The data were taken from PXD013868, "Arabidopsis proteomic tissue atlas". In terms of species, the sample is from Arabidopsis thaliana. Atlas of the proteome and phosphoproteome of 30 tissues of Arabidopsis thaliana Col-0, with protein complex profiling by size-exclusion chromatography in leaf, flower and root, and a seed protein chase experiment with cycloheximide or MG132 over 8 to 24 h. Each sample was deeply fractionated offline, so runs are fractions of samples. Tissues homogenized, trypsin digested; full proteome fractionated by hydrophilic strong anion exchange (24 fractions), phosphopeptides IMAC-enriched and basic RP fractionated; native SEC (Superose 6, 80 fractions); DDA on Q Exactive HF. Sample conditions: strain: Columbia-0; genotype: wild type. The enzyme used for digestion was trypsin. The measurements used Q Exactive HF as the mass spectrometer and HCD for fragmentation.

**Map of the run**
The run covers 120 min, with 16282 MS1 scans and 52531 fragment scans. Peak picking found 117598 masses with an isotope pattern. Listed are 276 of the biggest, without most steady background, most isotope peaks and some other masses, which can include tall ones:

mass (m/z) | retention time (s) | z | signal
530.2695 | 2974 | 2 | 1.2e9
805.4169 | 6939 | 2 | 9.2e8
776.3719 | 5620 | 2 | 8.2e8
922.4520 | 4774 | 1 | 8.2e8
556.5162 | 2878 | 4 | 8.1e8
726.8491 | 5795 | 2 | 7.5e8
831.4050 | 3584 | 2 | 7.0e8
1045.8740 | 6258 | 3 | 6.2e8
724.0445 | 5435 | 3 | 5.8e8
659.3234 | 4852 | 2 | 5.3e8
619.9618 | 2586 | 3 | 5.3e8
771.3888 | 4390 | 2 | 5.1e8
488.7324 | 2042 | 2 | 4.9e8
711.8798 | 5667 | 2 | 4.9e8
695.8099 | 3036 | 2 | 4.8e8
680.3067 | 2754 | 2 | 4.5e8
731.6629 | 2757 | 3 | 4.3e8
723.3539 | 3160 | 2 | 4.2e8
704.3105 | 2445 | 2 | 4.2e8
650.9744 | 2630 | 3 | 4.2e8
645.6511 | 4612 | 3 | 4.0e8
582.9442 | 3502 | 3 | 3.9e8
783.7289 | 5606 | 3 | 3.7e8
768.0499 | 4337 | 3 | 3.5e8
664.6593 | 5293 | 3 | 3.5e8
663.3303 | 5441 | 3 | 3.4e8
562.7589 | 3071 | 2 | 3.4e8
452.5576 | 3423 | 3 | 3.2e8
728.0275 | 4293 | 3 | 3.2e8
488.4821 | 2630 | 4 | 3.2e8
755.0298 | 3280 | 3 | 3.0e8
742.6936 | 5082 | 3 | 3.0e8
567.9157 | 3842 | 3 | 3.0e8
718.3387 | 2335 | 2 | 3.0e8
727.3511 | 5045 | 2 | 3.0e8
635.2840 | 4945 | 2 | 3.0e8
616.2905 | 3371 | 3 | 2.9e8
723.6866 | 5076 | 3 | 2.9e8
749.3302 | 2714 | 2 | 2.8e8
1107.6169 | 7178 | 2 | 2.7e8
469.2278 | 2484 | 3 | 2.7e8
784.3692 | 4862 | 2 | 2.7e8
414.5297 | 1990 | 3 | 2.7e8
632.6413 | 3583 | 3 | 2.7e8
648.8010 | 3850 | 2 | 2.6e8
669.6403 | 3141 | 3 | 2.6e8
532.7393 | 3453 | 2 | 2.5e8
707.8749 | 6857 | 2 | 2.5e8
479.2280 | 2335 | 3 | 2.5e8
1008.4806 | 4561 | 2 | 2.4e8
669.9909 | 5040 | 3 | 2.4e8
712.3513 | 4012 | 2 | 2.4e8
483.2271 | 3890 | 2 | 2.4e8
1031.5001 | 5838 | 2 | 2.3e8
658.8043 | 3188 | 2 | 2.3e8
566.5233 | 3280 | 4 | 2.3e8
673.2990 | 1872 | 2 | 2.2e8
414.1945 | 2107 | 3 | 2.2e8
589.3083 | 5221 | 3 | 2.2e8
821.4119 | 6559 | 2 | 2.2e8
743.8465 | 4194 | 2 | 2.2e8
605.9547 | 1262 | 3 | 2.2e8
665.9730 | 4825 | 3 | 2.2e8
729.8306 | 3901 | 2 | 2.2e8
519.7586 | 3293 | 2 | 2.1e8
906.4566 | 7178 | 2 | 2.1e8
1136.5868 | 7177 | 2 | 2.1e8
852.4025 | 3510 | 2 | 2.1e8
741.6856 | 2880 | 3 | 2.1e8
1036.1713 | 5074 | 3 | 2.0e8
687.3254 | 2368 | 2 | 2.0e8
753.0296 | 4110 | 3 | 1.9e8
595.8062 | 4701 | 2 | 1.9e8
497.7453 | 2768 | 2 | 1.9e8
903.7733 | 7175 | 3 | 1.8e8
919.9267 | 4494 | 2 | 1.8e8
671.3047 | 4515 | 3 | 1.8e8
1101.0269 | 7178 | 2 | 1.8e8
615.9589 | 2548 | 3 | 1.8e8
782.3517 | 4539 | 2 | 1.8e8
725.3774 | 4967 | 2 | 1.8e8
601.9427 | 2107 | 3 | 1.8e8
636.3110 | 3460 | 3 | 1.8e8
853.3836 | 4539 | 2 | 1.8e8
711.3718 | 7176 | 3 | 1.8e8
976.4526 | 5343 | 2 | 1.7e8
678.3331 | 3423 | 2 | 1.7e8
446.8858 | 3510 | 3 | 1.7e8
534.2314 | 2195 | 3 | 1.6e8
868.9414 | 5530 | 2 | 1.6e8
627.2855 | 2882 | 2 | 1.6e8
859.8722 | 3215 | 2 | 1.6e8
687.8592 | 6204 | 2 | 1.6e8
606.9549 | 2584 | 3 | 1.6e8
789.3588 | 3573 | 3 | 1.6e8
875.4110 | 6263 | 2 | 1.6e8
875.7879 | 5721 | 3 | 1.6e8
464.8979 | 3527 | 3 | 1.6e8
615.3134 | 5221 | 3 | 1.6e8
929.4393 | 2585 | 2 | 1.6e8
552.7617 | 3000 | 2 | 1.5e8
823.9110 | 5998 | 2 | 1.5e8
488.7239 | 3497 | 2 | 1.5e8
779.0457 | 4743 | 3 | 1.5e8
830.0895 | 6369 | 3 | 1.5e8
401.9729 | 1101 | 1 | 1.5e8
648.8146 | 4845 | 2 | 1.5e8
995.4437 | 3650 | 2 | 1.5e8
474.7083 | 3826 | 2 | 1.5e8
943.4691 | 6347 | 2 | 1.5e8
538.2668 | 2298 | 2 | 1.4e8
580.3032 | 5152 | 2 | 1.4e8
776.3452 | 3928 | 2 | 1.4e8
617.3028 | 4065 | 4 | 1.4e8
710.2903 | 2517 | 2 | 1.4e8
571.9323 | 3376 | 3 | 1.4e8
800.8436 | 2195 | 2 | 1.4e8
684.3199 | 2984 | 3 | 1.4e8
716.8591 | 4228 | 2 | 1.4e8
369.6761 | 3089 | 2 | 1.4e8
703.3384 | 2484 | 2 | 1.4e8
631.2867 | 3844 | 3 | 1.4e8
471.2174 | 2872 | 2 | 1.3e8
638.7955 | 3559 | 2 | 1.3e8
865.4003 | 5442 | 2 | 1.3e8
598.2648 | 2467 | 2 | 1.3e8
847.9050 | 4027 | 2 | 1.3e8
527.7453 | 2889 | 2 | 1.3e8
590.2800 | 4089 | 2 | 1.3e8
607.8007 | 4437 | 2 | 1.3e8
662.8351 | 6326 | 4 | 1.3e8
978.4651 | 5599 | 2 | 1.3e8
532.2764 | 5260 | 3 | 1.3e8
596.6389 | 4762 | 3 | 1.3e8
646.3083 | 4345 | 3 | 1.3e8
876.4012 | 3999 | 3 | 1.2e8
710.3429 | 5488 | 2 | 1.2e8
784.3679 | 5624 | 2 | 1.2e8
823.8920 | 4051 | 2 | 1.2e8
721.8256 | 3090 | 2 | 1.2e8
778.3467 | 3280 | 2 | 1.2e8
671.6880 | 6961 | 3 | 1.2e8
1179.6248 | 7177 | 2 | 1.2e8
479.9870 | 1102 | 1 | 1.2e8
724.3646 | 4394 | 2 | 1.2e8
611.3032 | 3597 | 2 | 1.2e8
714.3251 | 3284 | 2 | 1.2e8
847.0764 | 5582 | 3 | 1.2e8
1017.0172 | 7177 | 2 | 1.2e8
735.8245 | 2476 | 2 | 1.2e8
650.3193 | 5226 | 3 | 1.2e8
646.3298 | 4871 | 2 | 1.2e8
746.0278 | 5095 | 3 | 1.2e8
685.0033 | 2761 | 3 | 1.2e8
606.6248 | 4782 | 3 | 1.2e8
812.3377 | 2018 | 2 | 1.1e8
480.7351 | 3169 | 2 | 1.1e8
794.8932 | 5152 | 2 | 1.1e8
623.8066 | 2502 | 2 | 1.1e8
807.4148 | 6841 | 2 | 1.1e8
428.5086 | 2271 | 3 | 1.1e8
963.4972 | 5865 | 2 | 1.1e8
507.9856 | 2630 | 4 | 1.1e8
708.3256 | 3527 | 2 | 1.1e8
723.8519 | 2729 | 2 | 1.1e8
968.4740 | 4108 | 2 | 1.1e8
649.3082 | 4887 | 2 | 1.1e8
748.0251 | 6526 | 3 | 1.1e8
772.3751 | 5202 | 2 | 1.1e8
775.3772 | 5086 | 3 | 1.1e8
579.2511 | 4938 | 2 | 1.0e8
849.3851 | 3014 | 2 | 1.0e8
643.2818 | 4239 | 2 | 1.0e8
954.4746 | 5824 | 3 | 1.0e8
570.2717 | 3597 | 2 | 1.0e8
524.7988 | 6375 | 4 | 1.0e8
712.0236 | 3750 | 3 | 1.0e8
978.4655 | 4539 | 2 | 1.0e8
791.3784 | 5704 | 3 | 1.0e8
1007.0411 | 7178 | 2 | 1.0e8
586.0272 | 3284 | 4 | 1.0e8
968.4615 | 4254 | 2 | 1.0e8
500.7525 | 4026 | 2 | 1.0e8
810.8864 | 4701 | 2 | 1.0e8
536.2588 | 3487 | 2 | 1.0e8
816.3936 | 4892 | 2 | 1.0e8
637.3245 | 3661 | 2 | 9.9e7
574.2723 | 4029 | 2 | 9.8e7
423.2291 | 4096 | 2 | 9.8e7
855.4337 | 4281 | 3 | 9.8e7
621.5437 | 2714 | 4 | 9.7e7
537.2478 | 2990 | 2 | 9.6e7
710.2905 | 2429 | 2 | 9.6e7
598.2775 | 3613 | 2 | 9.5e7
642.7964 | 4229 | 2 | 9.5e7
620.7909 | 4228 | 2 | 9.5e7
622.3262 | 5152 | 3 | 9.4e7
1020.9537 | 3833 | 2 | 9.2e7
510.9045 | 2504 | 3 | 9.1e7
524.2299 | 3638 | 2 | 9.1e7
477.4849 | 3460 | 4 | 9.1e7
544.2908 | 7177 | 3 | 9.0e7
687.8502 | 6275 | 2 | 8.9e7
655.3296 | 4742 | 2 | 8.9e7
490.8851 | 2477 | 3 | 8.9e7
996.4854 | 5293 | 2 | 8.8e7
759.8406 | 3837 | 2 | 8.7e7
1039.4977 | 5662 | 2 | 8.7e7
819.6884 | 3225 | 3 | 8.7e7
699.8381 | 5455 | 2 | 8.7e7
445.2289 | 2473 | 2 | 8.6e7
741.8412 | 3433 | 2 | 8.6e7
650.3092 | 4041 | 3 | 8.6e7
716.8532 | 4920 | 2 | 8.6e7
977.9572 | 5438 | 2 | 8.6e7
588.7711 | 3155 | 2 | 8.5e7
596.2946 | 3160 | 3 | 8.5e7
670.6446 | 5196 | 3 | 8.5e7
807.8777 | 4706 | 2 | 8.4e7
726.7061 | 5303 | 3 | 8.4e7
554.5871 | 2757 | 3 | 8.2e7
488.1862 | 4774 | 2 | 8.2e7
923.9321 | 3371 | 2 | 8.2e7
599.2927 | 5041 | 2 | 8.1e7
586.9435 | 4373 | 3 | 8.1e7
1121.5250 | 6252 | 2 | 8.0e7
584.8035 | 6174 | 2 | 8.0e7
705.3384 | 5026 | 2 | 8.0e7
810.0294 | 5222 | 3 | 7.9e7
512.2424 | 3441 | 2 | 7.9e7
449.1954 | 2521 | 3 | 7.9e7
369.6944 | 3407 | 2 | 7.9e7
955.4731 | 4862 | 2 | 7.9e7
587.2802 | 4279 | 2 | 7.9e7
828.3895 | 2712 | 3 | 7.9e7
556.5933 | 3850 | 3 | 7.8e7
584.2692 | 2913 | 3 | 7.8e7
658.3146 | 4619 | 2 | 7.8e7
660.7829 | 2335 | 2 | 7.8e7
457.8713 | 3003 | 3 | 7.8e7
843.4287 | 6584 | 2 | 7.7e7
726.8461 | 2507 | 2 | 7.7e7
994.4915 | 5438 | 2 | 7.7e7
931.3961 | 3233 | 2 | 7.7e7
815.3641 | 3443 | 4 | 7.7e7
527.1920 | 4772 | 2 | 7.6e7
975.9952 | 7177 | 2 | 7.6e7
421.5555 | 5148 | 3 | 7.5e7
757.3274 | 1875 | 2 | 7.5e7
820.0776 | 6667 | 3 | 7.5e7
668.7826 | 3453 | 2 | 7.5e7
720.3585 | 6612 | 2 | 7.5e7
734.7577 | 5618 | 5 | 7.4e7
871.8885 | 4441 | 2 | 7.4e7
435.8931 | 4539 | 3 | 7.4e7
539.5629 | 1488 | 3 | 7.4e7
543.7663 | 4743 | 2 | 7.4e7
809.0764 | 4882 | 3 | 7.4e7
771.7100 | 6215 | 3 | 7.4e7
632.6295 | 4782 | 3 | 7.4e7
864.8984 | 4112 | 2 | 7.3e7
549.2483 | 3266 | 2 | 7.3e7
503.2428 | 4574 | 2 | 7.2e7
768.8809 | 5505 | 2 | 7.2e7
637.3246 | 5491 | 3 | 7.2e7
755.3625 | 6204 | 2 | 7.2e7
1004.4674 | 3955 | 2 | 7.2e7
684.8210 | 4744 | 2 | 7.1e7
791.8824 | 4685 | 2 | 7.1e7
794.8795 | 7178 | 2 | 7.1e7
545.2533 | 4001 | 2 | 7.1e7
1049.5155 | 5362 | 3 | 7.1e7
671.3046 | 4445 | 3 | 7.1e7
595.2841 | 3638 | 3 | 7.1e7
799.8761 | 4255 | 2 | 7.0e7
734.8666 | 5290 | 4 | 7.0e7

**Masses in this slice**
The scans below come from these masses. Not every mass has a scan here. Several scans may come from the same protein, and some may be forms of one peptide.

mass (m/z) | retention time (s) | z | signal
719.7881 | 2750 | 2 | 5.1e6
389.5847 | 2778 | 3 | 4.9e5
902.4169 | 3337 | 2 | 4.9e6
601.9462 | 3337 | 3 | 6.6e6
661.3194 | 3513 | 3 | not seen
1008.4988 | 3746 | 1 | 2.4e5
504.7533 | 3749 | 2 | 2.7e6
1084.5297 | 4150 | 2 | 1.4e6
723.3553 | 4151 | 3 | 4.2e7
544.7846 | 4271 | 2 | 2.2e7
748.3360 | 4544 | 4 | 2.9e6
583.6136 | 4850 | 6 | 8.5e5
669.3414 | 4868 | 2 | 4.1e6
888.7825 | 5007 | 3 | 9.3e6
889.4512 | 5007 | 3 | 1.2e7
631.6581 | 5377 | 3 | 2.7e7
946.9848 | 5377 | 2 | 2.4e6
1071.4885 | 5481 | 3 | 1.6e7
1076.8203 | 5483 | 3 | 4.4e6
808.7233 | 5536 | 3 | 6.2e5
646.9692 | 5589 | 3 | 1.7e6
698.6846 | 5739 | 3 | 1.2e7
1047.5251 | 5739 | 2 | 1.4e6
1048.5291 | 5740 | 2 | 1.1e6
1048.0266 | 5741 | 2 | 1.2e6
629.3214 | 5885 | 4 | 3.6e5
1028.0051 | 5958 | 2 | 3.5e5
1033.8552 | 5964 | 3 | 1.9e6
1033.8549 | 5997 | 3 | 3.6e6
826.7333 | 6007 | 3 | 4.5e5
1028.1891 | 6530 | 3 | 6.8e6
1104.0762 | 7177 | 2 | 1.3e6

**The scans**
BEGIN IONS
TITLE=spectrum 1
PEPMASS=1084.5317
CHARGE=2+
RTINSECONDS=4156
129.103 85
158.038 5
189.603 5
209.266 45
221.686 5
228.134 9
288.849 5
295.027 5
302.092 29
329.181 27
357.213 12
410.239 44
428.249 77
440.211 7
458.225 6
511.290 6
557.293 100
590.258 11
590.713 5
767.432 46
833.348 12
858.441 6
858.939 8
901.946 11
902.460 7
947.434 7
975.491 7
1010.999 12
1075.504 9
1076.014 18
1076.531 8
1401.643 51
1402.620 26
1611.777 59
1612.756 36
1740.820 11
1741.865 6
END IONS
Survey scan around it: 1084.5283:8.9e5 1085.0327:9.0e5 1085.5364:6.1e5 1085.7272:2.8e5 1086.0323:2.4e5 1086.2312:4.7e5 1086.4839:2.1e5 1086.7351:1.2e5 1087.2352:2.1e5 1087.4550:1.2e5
Explained peaks:
ion	m/z
y5+	590.258
y7+ +NE	833.348
y12+	1401.643
y14+ +PL	1611.777
y15+ +E	1740.820
b3+ +AEK	329.181
b4+ +V	428.249
b5+ +E	557.293
b7+ +PL	767.432
b15++	858.441
b16++ +S	901.946
b17++ +F	975.491
b18++ +A	1010.999
b4-H2O+	410.239
parent-H2O++	1075.504
parent-NH3++	1076.014
internal LN	228.134
internal EKV	357.213
b15++ iso1	858.939
Sequence: AEKVEPLPTEQLNEHSFAE
How sure: confident, 99%
Protein: Similarity to ribosomal protein 30S subunit (Q9FLV3)

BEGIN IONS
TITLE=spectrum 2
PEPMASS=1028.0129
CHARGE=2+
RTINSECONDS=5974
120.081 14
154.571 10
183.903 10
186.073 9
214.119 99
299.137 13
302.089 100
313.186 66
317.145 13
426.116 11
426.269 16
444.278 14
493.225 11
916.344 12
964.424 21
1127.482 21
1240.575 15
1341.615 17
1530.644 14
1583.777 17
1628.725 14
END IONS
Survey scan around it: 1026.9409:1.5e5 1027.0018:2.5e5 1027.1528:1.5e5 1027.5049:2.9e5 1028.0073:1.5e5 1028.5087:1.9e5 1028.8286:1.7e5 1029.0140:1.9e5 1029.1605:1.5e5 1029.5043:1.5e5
Explained peaks:
ion	m/z
y5+	493.225
y9+	964.424
y10+ +Y	1127.482
y11+ +L	1240.575
y12+ +T	1341.615
Sequence: STLGIELTLYNIDESDSGK
How sure: probable, 90%
Protein: hypothetical protein (AT9943_LOCUS440, A0A7G2DQ94)

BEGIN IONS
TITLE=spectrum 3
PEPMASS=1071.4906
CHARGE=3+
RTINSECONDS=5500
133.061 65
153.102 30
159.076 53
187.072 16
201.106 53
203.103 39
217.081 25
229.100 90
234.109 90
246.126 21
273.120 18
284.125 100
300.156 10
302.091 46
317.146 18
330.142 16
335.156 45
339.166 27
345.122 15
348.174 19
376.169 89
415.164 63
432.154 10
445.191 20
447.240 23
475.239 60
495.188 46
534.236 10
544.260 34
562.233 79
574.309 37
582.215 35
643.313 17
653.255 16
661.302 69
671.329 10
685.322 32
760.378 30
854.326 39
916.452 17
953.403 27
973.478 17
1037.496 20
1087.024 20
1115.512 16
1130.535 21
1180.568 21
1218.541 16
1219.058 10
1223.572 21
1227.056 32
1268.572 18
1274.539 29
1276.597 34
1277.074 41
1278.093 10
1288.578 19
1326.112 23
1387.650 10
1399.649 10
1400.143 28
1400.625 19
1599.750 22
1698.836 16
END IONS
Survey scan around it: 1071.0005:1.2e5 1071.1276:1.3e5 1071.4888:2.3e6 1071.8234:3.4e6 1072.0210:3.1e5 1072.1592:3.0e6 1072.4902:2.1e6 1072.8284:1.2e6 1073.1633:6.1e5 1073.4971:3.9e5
Explained peaks:
ion	m/z
y1+ +N	133.061
y2+ +T	234.109
y3+ +T	335.156
y4+ +C(cam)	495.188
y5+ +S	582.215
y6+ +A	653.255
y8+ +SN	854.326
y9+ +V	953.403
y22++	1227.056
y23++ +V	1276.597
y24++ +V	1326.112
y25++ +F	1399.649
b2+ +DA	187.072
b3+ +P	284.125
b4+ +M	415.164
b5+ +F	562.233
b6+ +V	661.302
b7+ +V	760.378
b9+ +GV	916.452
b20++	1130.535
b22++ +VS	1223.572
y2-NH3+	217.081
y3-H2O+	317.146
y22-NH3++	1218.541
a2+	159.076
a5+	534.236
internal PM-CO	201.106
internal TT	203.103
internal PM	229.100
internal SNA	273.120
internal PMF	376.169
internal PMFV	475.239
internal PMFVV	574.309
y25++ iso1	1400.143
Sequence: DAPMFVVGVNEHEYKSDLDIVSNASC(cam)TTN
How sure: confident, 99%
Protein: Glyceraldehyde-3-phosphate dehydrogenase GAPC1, cytosolic (GAPC1, P25858) (or a close relative)

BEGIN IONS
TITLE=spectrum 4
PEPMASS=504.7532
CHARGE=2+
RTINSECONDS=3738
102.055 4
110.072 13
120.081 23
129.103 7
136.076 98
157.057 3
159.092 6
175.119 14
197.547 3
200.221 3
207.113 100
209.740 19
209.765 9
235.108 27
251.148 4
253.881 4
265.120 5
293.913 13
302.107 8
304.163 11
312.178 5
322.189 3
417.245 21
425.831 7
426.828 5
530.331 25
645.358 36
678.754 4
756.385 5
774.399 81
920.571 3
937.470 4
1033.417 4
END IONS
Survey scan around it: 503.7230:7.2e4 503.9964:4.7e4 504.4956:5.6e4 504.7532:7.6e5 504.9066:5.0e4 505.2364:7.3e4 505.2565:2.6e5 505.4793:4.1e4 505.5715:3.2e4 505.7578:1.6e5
Explained peaks:
ion	m/z
y1+ +R	175.119
y2+ +E	304.163
y3+ +L	417.245
y4+ +L	530.331
y5+ +D	645.358
y6+ +E	774.399
y7+ +Y	937.470
b2+ +AY	235.108
y6-H2O+	756.385
a2+	207.113
imm E	102.055
imm Y	136.076
Sequence: AYEDLLER
How sure: confident, 99%
Protein: DNA-directed RNA polymerase subunit beta, putative (DUF630 and DUF632) (At4g35240, F4JMA6)

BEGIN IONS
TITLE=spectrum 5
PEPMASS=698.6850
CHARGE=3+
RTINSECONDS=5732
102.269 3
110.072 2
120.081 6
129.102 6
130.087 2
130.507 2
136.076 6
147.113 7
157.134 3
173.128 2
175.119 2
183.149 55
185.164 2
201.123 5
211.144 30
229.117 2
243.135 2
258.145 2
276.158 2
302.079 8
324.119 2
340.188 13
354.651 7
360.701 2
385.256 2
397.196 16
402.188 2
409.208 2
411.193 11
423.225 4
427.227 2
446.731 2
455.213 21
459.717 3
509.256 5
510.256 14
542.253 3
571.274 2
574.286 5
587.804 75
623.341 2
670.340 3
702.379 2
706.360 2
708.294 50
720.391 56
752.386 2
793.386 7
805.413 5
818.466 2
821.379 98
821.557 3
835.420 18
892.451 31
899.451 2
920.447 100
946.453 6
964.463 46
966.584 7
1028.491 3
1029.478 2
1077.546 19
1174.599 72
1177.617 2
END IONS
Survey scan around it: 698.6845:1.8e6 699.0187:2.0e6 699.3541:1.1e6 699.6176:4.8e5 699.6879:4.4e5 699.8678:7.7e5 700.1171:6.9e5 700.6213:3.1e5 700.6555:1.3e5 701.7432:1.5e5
Explained peaks:
ion	m/z
y1+ +K	147.113
y2+ +E	276.158
y3+ +F	423.225
y4+ +S	510.256
y5+ +L	623.341
y6+ +P	720.391
y6++	360.701
y7+ +D	835.420
y8+ +E	964.463
y9+ +I	1077.546
y10+ +P	1174.599
y10++	587.804
b6+	708.294
b6++	354.651
b7+ +I	821.379
b7++	411.193
b8+ +V	920.447
b9++ +P	509.256
y1-H2O+	129.102
y1-NH3+	130.087
y2-H2O+	258.145
y6-H2O+	702.379
y7-H2O++	409.208
y8-H2O+	946.453
b7-H2O++	402.188
a7+	793.386
a8+	892.451
internal LS-CO	173.128
internal PI-CO	183.149
internal LS	201.123
internal PI	211.144
internal EI	243.135
internal PIE	340.188
internal PIED	455.213
internal PLSFE	574.286
imm F	120.081
imm Y	136.076
Sequence: DSGRYEIVPIEDPLSFEK
How sure: confident, 99%
Protein: Inorganic pyrophosphatase TTM1 (TTM1, Q9C9B9)

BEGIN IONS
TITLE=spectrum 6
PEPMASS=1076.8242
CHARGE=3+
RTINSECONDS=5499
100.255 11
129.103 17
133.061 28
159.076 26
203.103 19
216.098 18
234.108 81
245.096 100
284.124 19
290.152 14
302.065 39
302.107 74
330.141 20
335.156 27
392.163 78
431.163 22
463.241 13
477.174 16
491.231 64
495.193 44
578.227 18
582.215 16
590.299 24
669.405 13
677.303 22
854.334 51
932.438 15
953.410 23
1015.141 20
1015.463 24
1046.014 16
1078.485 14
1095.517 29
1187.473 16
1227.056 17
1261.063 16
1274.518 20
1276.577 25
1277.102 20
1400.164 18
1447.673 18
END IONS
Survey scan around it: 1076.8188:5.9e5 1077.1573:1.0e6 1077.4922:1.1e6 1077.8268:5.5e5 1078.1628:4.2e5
Against scan 3, the neutral mass is about 16.00 Da heavier. The peaks in common include that scan's y2+, y3+, y4+, y5+, y8+, y9+, y22++ and y23++. Shifted by that mass: scan 3's b4+ to 431.163, b5+ to 578.227, b6+ to 677.303, b9+ to 932.438.
Explained peaks:
ion	m/z
y1+ +N	133.061
y2+ +T	234.108
y3+ +T	335.156
y4+ +C(cam)	495.193
y5+ +S	582.215
y8+ +SNA	854.334
y9+ +V	953.410
y22++	1227.056
y23++ +V	1276.577
b3+ +DAP	284.124
b4+ +M(ox)	431.163
b5+ +F	578.227
b6+ +V	677.303
b9+ +VGV	932.438
b26++	1447.673
y2-H2O+	216.098
y4-H2O+	477.174
b18-H2O++	1015.463
a2+	159.076
internal TT	203.103
internal PM(ox)	245.096
internal PM(ox)F	392.163
internal PM(ox)FV	491.231
internal PM(ox)FVV	590.299
Sequence: DAPM(ox)FVVGVNEHEYKSDLDIVSNASC(cam)TTN
How sure: probable, 90%
Protein: Glyceraldehyde-3-phosphate dehydrogenase GAPC1, cytosolic (GAPC1, P25858) (or a close relative)

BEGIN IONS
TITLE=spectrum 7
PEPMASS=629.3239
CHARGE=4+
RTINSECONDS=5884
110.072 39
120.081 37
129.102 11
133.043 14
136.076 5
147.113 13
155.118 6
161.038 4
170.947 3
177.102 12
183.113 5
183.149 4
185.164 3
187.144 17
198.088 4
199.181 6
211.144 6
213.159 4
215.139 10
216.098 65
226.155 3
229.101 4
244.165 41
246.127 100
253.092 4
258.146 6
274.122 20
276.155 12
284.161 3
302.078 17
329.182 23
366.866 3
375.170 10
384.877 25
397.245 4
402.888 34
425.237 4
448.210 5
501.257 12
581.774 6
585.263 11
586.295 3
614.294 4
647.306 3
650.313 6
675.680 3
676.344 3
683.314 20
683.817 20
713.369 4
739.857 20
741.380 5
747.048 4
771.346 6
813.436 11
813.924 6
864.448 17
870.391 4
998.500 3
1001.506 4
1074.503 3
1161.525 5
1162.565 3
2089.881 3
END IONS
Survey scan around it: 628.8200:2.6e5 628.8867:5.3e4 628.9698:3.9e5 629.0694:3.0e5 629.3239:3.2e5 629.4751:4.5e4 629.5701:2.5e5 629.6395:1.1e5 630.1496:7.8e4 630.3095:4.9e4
Explained peaks:
ion	m/z
y1+ +K	147.113
y2+ +P	244.165
y5+ +YNE	650.313
y7+ +TI	864.448
y8+ +H	1001.506
y8++	501.257
y14++	813.436
y17+++ +FDH	675.680
y18+++ +L	713.369
y19+++ +T	747.048
b2+ +C(cam)L	274.122
b3+ +T	375.170
y1-H2O+	129.102
y2-H2O+	226.155
a1+	133.043
a2+	246.127
internal PL-CO	183.149
internal LV-CO	185.164
internal LT-CO	187.144
internal PL	211.144
internal LV	213.159
internal LT	215.139
internal DH	253.092
internal PLVD	425.237
imm H	110.072
imm F	120.081
imm Y	136.076
Sequence: C(cam)LTLFDHPLVDSLHTIYNEPK as its M+2 isotope
How sure: probable, 90%
Protein: Endoribonuclease YBEY, chloroplastic (YBEY, Q8L5Z4)

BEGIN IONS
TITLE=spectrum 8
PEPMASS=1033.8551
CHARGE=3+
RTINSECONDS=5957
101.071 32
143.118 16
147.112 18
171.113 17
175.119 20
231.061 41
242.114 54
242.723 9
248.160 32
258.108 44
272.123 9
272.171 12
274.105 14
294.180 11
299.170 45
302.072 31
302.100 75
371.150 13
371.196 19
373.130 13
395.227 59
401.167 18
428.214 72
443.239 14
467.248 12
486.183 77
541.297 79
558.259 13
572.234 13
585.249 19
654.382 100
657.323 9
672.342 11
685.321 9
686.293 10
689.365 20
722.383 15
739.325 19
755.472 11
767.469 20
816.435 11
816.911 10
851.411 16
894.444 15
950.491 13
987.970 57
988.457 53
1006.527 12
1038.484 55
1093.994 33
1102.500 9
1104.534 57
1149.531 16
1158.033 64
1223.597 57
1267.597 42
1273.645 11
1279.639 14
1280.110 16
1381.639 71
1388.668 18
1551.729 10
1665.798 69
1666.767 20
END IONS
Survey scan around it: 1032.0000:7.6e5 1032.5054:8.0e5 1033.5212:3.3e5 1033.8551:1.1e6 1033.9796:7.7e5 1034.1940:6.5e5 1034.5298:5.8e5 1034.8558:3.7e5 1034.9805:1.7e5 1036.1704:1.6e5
Explained peaks:
ion	m/z
y1+ +R	175.119
y6+	722.383
y8+ +VE	950.491
y17++	987.970
y18++ +T	1038.484
y22++	1279.639
b2+ +AV	171.113
b3+ +Q	299.170
b4+ +E	428.214
b5+ +L	541.297
b6+ +L	654.382
b7+ +L	767.469
y19-NH3++	1093.994
y20-NH3++	1158.033
a2+	143.118
imm Q	101.071
Sequence: AVQELLLQQTPM(ox)QATDDHLVEFSEALR as its M+1 isotope
How sure: probable, 95%
Protein: NAD(H) kinase 1 (NADK1, Q56YN3)

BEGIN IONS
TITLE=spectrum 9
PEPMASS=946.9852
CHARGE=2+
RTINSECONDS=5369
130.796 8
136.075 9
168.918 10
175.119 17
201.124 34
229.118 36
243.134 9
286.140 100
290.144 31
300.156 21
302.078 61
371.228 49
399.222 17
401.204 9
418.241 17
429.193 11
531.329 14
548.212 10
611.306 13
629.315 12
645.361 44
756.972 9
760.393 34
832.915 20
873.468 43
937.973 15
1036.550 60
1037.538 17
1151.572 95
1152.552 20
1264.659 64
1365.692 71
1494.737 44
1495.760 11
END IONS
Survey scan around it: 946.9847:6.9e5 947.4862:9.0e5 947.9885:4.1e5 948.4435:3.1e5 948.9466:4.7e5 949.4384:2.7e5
Explained peaks:
ion	m/z
y1+ +R	175.119
y2+ +D	290.144
y3+ +K	418.241
y4+ +L	531.329
y5+ +N	645.361
y6+ +D	760.393
y7+ +L	873.468
y8+ +Y	1036.550
y9+ +D	1151.572
y10+ +L	1264.659
y11+ +T	1365.692
y12+ +E	1494.737
y14++ +GL	832.915
b2+ +VE	229.118
b3+ +G	286.140
b4+ +L	399.222
b6+ +ET	629.315
b6-H2O+	611.306
a2+	201.124
a4+	371.228
parent-H2O++	937.973
internal LE	243.134
internal EGL	300.156
internal GLET	401.204
imm Y	136.075
Sequence: VEGLETLDYLDNLKDR
How sure: confident, 99%
Protein: glucose-6-phosphate 1-epimerase (At5g57330, A0A178UC08)

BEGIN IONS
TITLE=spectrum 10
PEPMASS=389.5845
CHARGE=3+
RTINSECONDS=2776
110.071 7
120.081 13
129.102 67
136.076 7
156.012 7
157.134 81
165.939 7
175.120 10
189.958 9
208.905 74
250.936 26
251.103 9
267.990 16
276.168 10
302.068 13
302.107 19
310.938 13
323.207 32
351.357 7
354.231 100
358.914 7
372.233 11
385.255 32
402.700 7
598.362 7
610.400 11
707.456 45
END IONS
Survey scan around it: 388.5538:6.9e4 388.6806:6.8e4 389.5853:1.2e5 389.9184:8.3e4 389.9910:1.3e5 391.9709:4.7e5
Explained peaks:
ion	m/z
y1+ +R	175.120
y3+ +PI	385.255
y5+ +PK	610.400
y6+ +P	707.456
y6++	354.231
a2+	157.134
internal FK	276.168
internal KPP	323.207
imm F	120.081
Sequence: AIFKPPKPIR
How sure: probable, 90%
Protein: glucose-6-phosphate 1-epimerase (At5g57330, A0A178UC08)

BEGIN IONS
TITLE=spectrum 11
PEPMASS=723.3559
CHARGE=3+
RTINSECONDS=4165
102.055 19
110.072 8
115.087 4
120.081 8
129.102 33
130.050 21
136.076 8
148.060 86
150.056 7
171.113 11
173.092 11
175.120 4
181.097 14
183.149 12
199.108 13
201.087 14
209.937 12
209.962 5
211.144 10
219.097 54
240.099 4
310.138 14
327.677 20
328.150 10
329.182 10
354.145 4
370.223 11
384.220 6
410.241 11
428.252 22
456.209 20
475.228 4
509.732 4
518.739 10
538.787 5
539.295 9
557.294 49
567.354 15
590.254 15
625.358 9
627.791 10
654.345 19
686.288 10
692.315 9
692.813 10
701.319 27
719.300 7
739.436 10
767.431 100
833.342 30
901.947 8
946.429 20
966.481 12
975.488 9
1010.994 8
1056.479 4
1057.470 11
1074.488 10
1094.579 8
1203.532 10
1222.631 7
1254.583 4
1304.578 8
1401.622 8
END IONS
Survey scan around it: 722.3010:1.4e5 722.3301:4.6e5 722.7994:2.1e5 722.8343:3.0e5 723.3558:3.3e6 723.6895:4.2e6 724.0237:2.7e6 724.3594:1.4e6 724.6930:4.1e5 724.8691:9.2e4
The same neutral mass as scan 1, at another charge and at about the same time. The peaks in common include scan 1's b5+, b7+, b16++, b17++, b18++, y5+, y7+ and y12+.
Explained peaks:
ion	m/z
y1+ +E	148.060
y2+ +A	219.097
y5+ +HSF	590.254
y6+ +E	719.300
y7+ +N	833.342
y8+ +L	946.429
y9+ +Q	1074.488
y10+ +E	1203.532
y11+ +T	1304.578
y12+ +P	1401.622
y12++	701.319
b2+ +AE	201.087
b3+ +K	329.182
b4+ +V	428.252
b5+ +E	557.294
b6+ +P	654.345
b6++	327.677
b7+ +L	767.431
b7++	384.220
b10+ +PTE	1094.579
b11+ +Q	1222.631
b16++	901.947
b17++ +F	975.488
b18++ +A	1010.994
y1-H2O+	130.050
y9-H2O+	1056.479
y9-NH3+	1057.470
y12-H2O++	692.315
y12-NH3++	692.813
b4-H2O+	410.241
b10-H2O++	538.787
b17-H2O++	966.481
a2+	173.092
a7+	739.436
internal PT-CO	171.113
internal PT-H2O	181.097
internal PL-CO	183.149
internal PT	199.108
internal PL	211.144
internal PTE-H2O	310.138
internal PTE	328.150
internal PTEQ	456.209
imm E	102.055
imm H	110.072
imm F	120.081
Sequence: AEKVEPLPTEQLNEHSFAE
How sure: confident, 99%
Protein: Similarity to ribosomal protein 30S subunit (Q9FLV3)

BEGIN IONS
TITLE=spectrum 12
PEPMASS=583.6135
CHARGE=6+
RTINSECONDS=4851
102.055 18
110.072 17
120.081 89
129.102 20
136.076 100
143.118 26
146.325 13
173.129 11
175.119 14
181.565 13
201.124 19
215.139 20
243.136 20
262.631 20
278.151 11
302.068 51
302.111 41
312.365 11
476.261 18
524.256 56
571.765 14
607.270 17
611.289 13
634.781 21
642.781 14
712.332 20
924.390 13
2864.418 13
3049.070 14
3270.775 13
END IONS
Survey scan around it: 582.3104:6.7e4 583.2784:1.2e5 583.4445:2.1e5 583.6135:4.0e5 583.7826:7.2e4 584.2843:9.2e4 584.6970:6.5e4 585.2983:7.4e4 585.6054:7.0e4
Explained peaks: none
Sequence: not identified

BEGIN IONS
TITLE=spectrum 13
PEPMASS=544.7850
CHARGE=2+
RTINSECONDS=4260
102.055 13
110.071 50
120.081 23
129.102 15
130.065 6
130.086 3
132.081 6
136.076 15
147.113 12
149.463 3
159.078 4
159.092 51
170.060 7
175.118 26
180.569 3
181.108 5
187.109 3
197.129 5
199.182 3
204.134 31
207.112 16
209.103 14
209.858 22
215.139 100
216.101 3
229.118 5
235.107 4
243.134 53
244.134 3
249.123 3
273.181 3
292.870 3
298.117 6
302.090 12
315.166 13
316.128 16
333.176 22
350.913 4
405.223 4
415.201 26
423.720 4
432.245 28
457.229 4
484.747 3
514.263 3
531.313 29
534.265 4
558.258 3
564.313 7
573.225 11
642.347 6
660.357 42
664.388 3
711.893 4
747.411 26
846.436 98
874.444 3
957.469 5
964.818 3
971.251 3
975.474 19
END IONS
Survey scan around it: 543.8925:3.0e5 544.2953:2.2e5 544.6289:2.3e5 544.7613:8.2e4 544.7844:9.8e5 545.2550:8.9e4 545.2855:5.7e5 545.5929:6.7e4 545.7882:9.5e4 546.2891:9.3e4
Explained peaks:
ion	m/z
y1+ +K	147.113
y2+ +G	204.134
y3+ +E	333.176
y4+ +V	432.245
y5+ +V	531.313
y6+ +E	660.357
y7+ +W	846.436
y7++	423.720
y8+ +E	975.474
b2+ +LE	243.134
b4+ +WE	558.258
y1-H2O+	129.102
y1-NH3+	130.086
y2-NH3+	187.109
y3-H2O+	315.166
y6-H2O+	642.347
y8-H2O+	957.469
a2+	215.139
internal EV	229.118
internal EW-H2O	298.117
internal EW	316.128
internal EVVE	457.229
internal WEVV	514.263
imm E	102.055
imm W	159.092
Sequence: LEWEVVEGK
How sure: confident, 99%
Protein: Exocyst subunit Exo70 family protein (At3g14090, A0A384KCC1)

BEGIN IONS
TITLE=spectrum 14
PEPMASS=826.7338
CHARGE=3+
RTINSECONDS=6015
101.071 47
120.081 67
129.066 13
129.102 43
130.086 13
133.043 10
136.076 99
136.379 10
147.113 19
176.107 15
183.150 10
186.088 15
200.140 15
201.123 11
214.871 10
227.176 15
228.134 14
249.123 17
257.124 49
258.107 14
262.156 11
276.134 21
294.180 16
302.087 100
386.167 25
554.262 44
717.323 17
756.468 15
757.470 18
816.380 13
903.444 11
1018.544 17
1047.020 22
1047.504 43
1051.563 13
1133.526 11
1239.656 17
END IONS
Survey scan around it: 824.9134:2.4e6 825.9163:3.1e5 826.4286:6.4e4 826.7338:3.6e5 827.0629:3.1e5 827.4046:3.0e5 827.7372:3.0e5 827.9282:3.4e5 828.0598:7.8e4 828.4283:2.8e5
Explained peaks:
ion	m/z
y1+ +K	147.113
y4+ +PM(ox)Y	554.262
y5+ +Y	717.323
y9+	1133.526
y17++	1047.020
b2+ +AG	129.066
b3+ +Q	257.124
b4+ +E	386.167
y1-H2O+	129.102
y1-NH3+	130.086
a2+	101.071
imm Y	136.076
Sequence: AGQEPEEIIHQISETVYPM(ox)YK
How sure: probable, 90%
Protein: Inorganic pyrophosphatase TTM1 (TTM1, Q9C9B9)

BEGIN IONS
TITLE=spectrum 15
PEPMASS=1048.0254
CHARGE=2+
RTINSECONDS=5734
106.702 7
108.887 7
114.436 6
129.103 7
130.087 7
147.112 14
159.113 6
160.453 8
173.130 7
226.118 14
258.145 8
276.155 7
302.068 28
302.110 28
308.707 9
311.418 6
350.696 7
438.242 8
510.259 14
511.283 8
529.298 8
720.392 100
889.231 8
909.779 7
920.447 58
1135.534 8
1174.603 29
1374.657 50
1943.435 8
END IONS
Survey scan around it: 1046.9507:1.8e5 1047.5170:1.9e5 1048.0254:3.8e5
Explained peaks:
ion	m/z
y1+ +K	147.112
y2+ +E	276.155
y4+ +SF	510.259
y6+ +PL	720.392
y10+	1174.603
b8+	920.447
b12+	1374.657
y1-H2O+	129.103
y1-NH3+	130.087
y2-H2O+	258.145
Sequence: DSGRYEIVPIEDPLSFEK as its M+1 isotope
How sure: probable, 90%
Protein: Inorganic pyrophosphatase TTM1 (TTM1, Q9C9B9)

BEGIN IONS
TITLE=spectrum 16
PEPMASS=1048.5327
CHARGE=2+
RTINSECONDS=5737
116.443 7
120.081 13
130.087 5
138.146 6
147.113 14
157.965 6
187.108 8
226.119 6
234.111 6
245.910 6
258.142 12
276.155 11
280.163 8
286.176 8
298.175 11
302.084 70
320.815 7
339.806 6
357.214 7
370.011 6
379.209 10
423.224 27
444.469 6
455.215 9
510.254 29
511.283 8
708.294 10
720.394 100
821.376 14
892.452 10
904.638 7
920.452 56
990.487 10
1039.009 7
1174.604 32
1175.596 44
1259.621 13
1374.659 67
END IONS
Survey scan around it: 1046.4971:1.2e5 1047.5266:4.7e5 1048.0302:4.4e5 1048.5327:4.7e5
Explained peaks:
ion	m/z
y1+ +K	147.113
y2+ +E	276.155
y3+ +F	423.224
y4+ +S	510.254
y6+ +PL	720.394
y10+	1174.604
b6+	708.294
b7+ +I	821.376
b8+ +V	920.452
b11+ +PIE	1259.621
b12+ +D	1374.659
y1-NH3+	130.087
y2-H2O+	258.142
a8+	892.452
parent-NH3++	1039.009
internal PLS-H2O	280.163
internal PLS	298.175
internal PIED	455.215
imm F	120.081
Sequence: DSGRYEIVPIEDPLSFEK as its M+2 isotope
How sure: confident, 99%
Protein: Inorganic pyrophosphatase TTM1 (TTM1, Q9C9B9)

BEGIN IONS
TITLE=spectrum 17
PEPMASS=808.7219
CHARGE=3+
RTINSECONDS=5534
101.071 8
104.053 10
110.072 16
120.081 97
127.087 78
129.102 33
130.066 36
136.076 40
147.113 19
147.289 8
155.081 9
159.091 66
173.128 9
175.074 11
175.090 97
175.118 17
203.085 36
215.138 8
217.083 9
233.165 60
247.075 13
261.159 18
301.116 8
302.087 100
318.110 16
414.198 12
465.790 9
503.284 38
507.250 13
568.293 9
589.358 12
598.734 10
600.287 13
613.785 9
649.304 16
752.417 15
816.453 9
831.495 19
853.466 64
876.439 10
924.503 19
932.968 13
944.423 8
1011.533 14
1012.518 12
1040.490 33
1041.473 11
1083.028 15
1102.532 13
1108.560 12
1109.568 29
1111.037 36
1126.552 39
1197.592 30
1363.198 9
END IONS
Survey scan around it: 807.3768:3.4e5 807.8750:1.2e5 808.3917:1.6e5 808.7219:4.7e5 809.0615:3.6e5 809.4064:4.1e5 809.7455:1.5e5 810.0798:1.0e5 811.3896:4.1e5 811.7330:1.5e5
Explained peaks:
ion	m/z
y1+ +K	147.113
y5+	589.358
y6+ +Y	752.417
y7+ +T	853.466
y8+ +A	924.503
y9+ +S	1011.533
y10+ +D	1126.552
y11+ +A	1197.592
y20++	1111.037
b2+ +AM	203.085
b3+ +D	318.110
b10+	1040.490
b11++ +W	613.785
b12++ +A	649.304
y1-H2O+	129.102
y10-H2O+	1108.560
y20-NH3++	1102.532
a2+	175.090
internal SE	217.083
internal MD	247.075
imm Q	101.071
imm M	104.053
imm H	110.072
imm Y	136.076
imm W	159.091
y10-H2O+ iso1	1109.568
Sequence: AMDSLQSHGLWADSATYSELIK as its M+1 isotope
How sure: confident, 99%
Protein: Pentatricopeptide repeat-containing protein At2g03880, mitochondrial (PCMP-H44, Q9SI53)

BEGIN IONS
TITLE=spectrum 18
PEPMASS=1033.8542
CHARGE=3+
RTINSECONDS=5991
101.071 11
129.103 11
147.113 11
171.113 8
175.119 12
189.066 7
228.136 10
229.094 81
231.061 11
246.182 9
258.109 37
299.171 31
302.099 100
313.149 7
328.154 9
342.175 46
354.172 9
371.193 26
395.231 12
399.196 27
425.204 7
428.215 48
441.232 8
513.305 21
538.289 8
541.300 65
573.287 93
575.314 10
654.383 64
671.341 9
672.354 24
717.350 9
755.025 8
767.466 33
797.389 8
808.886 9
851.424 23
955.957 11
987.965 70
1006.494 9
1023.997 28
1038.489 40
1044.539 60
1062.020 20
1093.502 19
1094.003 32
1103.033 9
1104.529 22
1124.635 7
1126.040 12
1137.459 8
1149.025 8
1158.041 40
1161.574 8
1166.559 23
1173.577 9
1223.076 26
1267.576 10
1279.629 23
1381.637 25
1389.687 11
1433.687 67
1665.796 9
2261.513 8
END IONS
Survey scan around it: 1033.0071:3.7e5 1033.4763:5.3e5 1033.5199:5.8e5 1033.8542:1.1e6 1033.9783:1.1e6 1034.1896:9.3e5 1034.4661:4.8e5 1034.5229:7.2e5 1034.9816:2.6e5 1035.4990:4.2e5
Explained peaks:
ion	m/z
y1+ +R	175.119
y5+	575.314
y7+ +EF	851.424
y17++	987.965
y18++ +T	1038.489
y20++ +QQ	1166.559
y21++ +L	1223.076
y22++ +L	1279.629
b2+ +AV	171.113
b3+ +Q	299.171
b4+ +E	428.215
b5+ +L	541.300
b6+ +L	654.383
b7+ +L	767.466
b10+ +QQT	1124.635
y18-CH4SO++	1006.494
y19-H2O++	1093.502
y19-NH3++	1094.003
y20-NH3++	1158.041
a5+	513.305
internal QEL	371.193
imm Q	101.071
Sequence: AVQELLLQQTPM(ox)QATDDHLVEFSEALR as its M+1 isotope
How sure: probable, 90%
Protein: NAD(H) kinase 1 (NADK1, Q56YN3)

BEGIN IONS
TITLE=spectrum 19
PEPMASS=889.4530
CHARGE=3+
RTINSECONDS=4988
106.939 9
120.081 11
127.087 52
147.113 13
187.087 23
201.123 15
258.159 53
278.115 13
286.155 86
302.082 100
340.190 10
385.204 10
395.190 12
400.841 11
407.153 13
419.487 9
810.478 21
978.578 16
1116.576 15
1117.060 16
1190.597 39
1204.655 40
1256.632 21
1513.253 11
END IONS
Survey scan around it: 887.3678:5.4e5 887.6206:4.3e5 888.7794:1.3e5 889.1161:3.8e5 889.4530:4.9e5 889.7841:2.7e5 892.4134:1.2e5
Explained peaks:
ion	m/z
y1+ +K	147.113
y7+	810.478
y9+ +PA	978.578
y11+ +PE	1204.655
y20++	1116.576
b2+ +VW	286.155
a2+	258.159
internal LPE	340.190
internal PEPA	395.190
imm F	120.081
Sequence: VWFGNEEDLEQLPEPAPPNKVQK as its M+2 isotope
How sure: possible, 55%
Runners-up: VWFGN(deam)EEDLEQLPEPAPPNKVQK as its M+1 isotope (unlikely, 30%); VWFGNEEDLEQ(deam)LPEPAPPNKVQK as its M+1 isotope (unlikely, 5%)
Deamidation and a 13C precursor both add about 1 Da.
Protein: Nucleic acid-binding, OB-fold-like protein (F24G16.250, Q9M1X8)

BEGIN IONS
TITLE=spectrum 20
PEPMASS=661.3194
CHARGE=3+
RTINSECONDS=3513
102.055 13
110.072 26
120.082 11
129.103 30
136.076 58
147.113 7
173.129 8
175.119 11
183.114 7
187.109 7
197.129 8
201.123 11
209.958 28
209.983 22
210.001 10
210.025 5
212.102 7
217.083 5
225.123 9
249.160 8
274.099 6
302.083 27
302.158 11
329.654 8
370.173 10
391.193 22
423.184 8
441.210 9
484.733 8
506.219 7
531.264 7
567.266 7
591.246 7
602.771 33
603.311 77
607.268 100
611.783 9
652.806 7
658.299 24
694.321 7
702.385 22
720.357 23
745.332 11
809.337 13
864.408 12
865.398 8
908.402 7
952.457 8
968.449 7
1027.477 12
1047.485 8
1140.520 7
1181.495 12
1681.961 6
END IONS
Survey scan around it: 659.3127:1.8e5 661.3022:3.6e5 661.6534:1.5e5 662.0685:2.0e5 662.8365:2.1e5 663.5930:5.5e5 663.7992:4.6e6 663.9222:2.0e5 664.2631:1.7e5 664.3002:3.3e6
Explained peaks:
ion	m/z
y1+ +R	175.119
y5+	603.311
y5++	302.158
y6+ +V	702.385
b7+	694.321
b8+ +D	809.337
b9+ +V	908.402
b12+ +SAD	1181.495
b12++	591.246
imm E	102.055
imm H	110.072
Sequence: ADHLEGADVSADVVPTETR
How sure: probable, 90%
Protein: AT5G58210 protein (MCK7.8, Q8GWS7)

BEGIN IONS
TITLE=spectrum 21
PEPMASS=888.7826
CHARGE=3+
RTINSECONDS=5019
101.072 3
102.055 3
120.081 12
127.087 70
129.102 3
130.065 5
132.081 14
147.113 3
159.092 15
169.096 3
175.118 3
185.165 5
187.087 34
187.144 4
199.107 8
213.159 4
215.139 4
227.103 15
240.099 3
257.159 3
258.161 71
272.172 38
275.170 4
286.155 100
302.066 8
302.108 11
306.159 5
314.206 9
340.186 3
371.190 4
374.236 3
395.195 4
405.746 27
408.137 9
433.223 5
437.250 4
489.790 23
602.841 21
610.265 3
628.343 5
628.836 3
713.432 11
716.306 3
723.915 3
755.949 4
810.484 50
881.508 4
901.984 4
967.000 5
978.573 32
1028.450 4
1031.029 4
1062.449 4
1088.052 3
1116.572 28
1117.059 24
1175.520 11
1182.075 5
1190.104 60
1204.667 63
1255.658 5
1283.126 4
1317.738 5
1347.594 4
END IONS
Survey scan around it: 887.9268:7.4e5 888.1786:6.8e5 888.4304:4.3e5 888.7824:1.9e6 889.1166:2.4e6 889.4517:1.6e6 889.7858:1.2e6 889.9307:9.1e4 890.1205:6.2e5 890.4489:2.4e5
Explained peaks:
ion	m/z
y1+ +K	147.113
y2+ +Q	275.170
y3+ +V	374.236
y6+ +PNK	713.432
y7+ +P	810.484
y7++	405.746
y9+ +PA	978.573
y9++	489.790
y11+ +PE	1204.667
y11++	602.841
y12+ +L	1317.738
y16++	901.984
y18++ +EE	1031.029
y19++ +N	1088.052
y20++ +G	1116.572
y21++ +F	1190.104
y22++ +W	1283.126
b2+ +VW	286.155
b3+ +F	433.223
b11+	1347.594
y1-H2O+	129.102
y2-H2O+	257.159
b6-NH3+	716.306
a2+	258.161
internal PA	169.096
internal PE-CO	199.107
internal PE	227.103
internal LPE	340.186
internal LEQ	371.190
internal PEPA	395.195
internal PPNK	437.250
imm Q	101.072
imm E	102.055
imm F	120.081
imm W	159.092
Sequence: VWFGNEEDLEQLPEPAPPNKVQK
How sure: confident, 99%
Protein: Nucleic acid-binding, OB-fold-like protein (F24G16.250, Q9M1X8)

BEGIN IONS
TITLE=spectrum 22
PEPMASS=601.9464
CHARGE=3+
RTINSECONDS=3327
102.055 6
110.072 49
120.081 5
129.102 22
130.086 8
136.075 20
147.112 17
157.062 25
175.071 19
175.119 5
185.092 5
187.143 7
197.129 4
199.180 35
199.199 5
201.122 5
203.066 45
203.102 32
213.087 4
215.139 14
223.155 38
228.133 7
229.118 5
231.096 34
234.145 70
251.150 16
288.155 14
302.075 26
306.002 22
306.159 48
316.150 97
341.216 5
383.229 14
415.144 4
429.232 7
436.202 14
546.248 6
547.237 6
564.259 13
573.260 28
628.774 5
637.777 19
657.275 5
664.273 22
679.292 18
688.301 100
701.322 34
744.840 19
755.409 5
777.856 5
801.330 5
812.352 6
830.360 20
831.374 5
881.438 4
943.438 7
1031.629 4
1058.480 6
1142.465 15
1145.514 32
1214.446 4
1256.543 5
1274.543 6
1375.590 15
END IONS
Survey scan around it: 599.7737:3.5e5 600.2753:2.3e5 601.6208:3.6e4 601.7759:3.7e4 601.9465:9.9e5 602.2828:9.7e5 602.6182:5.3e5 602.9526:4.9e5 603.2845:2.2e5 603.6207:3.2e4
Explained peaks:
ion	m/z
y1+ +K	147.112
y2+ +S	234.145
y4+ +SD	436.202
y5+ +Q	564.259
y6+ +H	701.322
y7+ +E	830.360
y8+ +L	943.438
y9+ +D	1058.480
y10+ +S	1145.514
y10++	573.260
y11+ +E	1274.543
y11++	637.777
y12+ +T	1375.590
y12++	688.301
y13++ +I	744.840
b2+ +SD	203.066
b3+ +L	316.150
b4+ +I	429.232
y1-H2O+	129.102
y1-NH3+	130.086
y5-H2O+	546.248
y5-NH3+	547.237
y7-H2O+	812.352
y11-H2O+	1256.543
y11-H2O++	628.774
y12-H2O++	679.292
a2+	175.071
a3+	288.155
internal IT-CO	187.143
internal IT-H2O	197.129
internal DL-CO	201.122
internal TE-CO	203.102
internal TE-H2O	213.087
internal IT	215.139
internal DL	229.118
internal TE	231.096
imm E	102.055
imm H	110.072
Sequence: SDLITESDLEHQSDSK
How sure: confident, 99%
Protein: Uncharacterized protein At5g49945 (At5g49945, Q94CC0)

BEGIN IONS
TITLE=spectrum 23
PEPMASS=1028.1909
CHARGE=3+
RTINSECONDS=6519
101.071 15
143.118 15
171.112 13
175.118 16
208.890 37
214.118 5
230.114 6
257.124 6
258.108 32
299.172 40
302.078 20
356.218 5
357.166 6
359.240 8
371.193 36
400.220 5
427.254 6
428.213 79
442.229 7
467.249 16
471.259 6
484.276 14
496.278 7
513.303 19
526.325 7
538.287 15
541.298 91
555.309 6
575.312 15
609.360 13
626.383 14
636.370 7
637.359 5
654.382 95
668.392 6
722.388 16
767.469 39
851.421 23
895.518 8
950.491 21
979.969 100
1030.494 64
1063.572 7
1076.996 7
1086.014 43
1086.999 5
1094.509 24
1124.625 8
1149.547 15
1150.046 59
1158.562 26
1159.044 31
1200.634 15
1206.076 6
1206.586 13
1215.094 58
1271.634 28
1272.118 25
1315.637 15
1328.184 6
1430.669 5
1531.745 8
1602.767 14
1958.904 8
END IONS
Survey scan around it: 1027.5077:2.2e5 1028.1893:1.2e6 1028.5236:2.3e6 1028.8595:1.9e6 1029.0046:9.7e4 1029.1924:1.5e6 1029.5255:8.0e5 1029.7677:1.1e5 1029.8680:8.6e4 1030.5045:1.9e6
Explained peaks:
ion	m/z
y1+ +R	175.118
y3+ +AL	359.240
y5+ +SE	575.312
y6+ +F	722.388
y7+ +E	851.421
y8+ +V	950.491
y9+ +L	1063.572
y10+ +H	1200.634
y12+ +DD	1430.669
y13+ +T	1531.745
y14+ +A	1602.767
y17+ +PMQ	1958.904
y17++	979.969
y18++ +T	1030.494
y19++ +Q	1094.509
y20++ +Q	1158.562
y21++ +L	1215.094
y22++ +L	1271.634
y23++ +L	1328.184
b2+ +AV	171.112
b3+ +Q	299.172
b4+ +E	428.213
b5+ +L	541.298
b6+ +L	654.382
b7+ +L	767.469
b8+ +Q	895.518
b10+ +QT	1124.625
y4-NH3+	471.259
y19-NH3++	1086.014
y20-H2O++	1149.547
y20-NH3++	1150.046
y21-H2O++	1206.076
y21-NH3++	1206.586
b6-H2O+	636.370
b6-NH3+	637.359
a2+	143.118
a4+	400.220
a5+	513.303
a6+	626.383
internal QT	230.114
internal QQ	257.124
internal QE	258.108
internal ELL	356.218
internal QEL	371.193
internal QELL	484.276
imm Q	101.071
Sequence: AVQELLLQQTPMQATDDHLVEFSEALR
How sure: confident, 99%
Protein: NAD(H) kinase 1 (NADK1, Q56YN3)

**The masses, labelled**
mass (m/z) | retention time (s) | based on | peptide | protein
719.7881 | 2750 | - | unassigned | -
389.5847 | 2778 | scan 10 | AIFKPPKPIR | glucose-6-phosphate 1-epimerase (A0A178UC08)
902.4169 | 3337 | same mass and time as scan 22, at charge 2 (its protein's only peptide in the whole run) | SDLITESDLEHQSDSK | At5g49945 (rests on one peptide)
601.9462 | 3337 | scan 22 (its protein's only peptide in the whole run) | SDLITESDLEHQSDSK | At5g49945 (rests on one peptide)
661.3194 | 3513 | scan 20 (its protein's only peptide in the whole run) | ADHLEGADVSADVVPTETR | MCK7.8 (rests on one peptide)
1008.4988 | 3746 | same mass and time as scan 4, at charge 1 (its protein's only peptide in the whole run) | AYEDLLER | DNA-directed RNA polymerase subunit beta, putative (DUF630 and DUF632) (F4JMA6) (rests on one peptide)
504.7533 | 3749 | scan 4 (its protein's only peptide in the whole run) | AYEDLLER | DNA-directed RNA polymerase subunit beta, putative (DUF630 and DUF632) (F4JMA6) (rests on one peptide)
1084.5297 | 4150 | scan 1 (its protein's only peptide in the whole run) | AEKVEPLPTEQLNEHSFAE | Similarity to ribosomal protein 30S subunit (Q9FLV3) (rests on one peptide)
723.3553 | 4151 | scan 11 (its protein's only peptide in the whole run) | AEKVEPLPTEQLNEHSFAE | Similarity to ribosomal protein 30S subunit (Q9FLV3) (rests on one peptide)
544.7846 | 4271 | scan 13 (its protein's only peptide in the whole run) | LEWEVVEGK | Exocyst subunit Exo70 family protein (A0A384KCC1) (rests on one peptide)
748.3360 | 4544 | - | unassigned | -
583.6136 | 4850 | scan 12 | unassigned | -
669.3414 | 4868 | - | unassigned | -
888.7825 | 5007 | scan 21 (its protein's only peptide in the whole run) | VWFGNEEDLEQLPEPAPPNKVQK | F24G16.250 (rests on one peptide)
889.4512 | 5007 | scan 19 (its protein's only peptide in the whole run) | VWFGNEEDLEQLPEPAPPNKVQK as its M+2 isotope (uncertain) | F24G16.250 (rests on one peptide)
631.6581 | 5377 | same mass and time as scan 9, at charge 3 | VEGLETLDYLDNLKDR | glucose-6-phosphate 1-epimerase (A0A178UC08)
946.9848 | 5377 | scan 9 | VEGLETLDYLDNLKDR | glucose-6-phosphate 1-epimerase (A0A178UC08)
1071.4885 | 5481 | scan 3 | DAPMFVVGVNEHEYKSDLDIVSNASC(cam)TTN | GAPC1 (or a close relative)
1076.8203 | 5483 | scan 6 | DAPM(ox)FVVGVNEHEYKSDLDIVSNASC(cam)TTN | GAPC1 (or a close relative)
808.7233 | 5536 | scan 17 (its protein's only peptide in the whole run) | AMDSLQSHGLWADSATYSELIK as its M+1 isotope | PCMP-H44 (rests on one peptide)
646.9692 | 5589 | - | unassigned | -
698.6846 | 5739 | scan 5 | DSGRYEIVPIEDPLSFEK | TTM1
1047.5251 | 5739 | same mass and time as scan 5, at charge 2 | DSGRYEIVPIEDPLSFEK | TTM1
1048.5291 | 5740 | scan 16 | DSGRYEIVPIEDPLSFEK as its M+2 isotope | TTM1
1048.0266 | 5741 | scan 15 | DSGRYEIVPIEDPLSFEK as its M+1 isotope | TTM1
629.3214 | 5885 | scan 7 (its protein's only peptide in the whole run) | C(cam)LTLFDHPLVDSLHTIYNEPK as its M+2 isotope | YBEY (rests on one peptide)
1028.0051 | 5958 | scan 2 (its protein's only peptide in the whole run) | STLGIELTLYNIDESDSGK | hypothetical protein (A0A7G2DQ94) (rests on one peptide)
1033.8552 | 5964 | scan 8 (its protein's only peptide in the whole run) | AVQELLLQQTPM(ox)QATDDHLVEFSEALR as its M+1 isotope | NADK1 (rests on one peptide)
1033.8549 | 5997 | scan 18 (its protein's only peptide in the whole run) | AVQELLLQQTPM(ox)QATDDHLVEFSEALR as its M+1 isotope | NADK1 (rests on one peptide)
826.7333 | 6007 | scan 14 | AGQEPEEIIHQISETVYPM(ox)YK | TTM1
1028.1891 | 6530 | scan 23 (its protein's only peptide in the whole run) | AVQELLLQQTPMQATDDHLVEFSEALR | NADK1 (rests on one peptide)
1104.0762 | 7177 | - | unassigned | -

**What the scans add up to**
- Scans 5, 14, 15 and 16: 2 peptides of Inorganic pyrophosphatase TTM1 (TTM1, Q9C9B9). These scans cover residues 29-46 and 202-222 of its 643 residues.
- Scans 9 and 10: 2 peptides of glucose-6-phosphate 1-epimerase (At5g57330, A0A178UC08). These scans cover residues 57-66 and 180-195 of its 312 residues.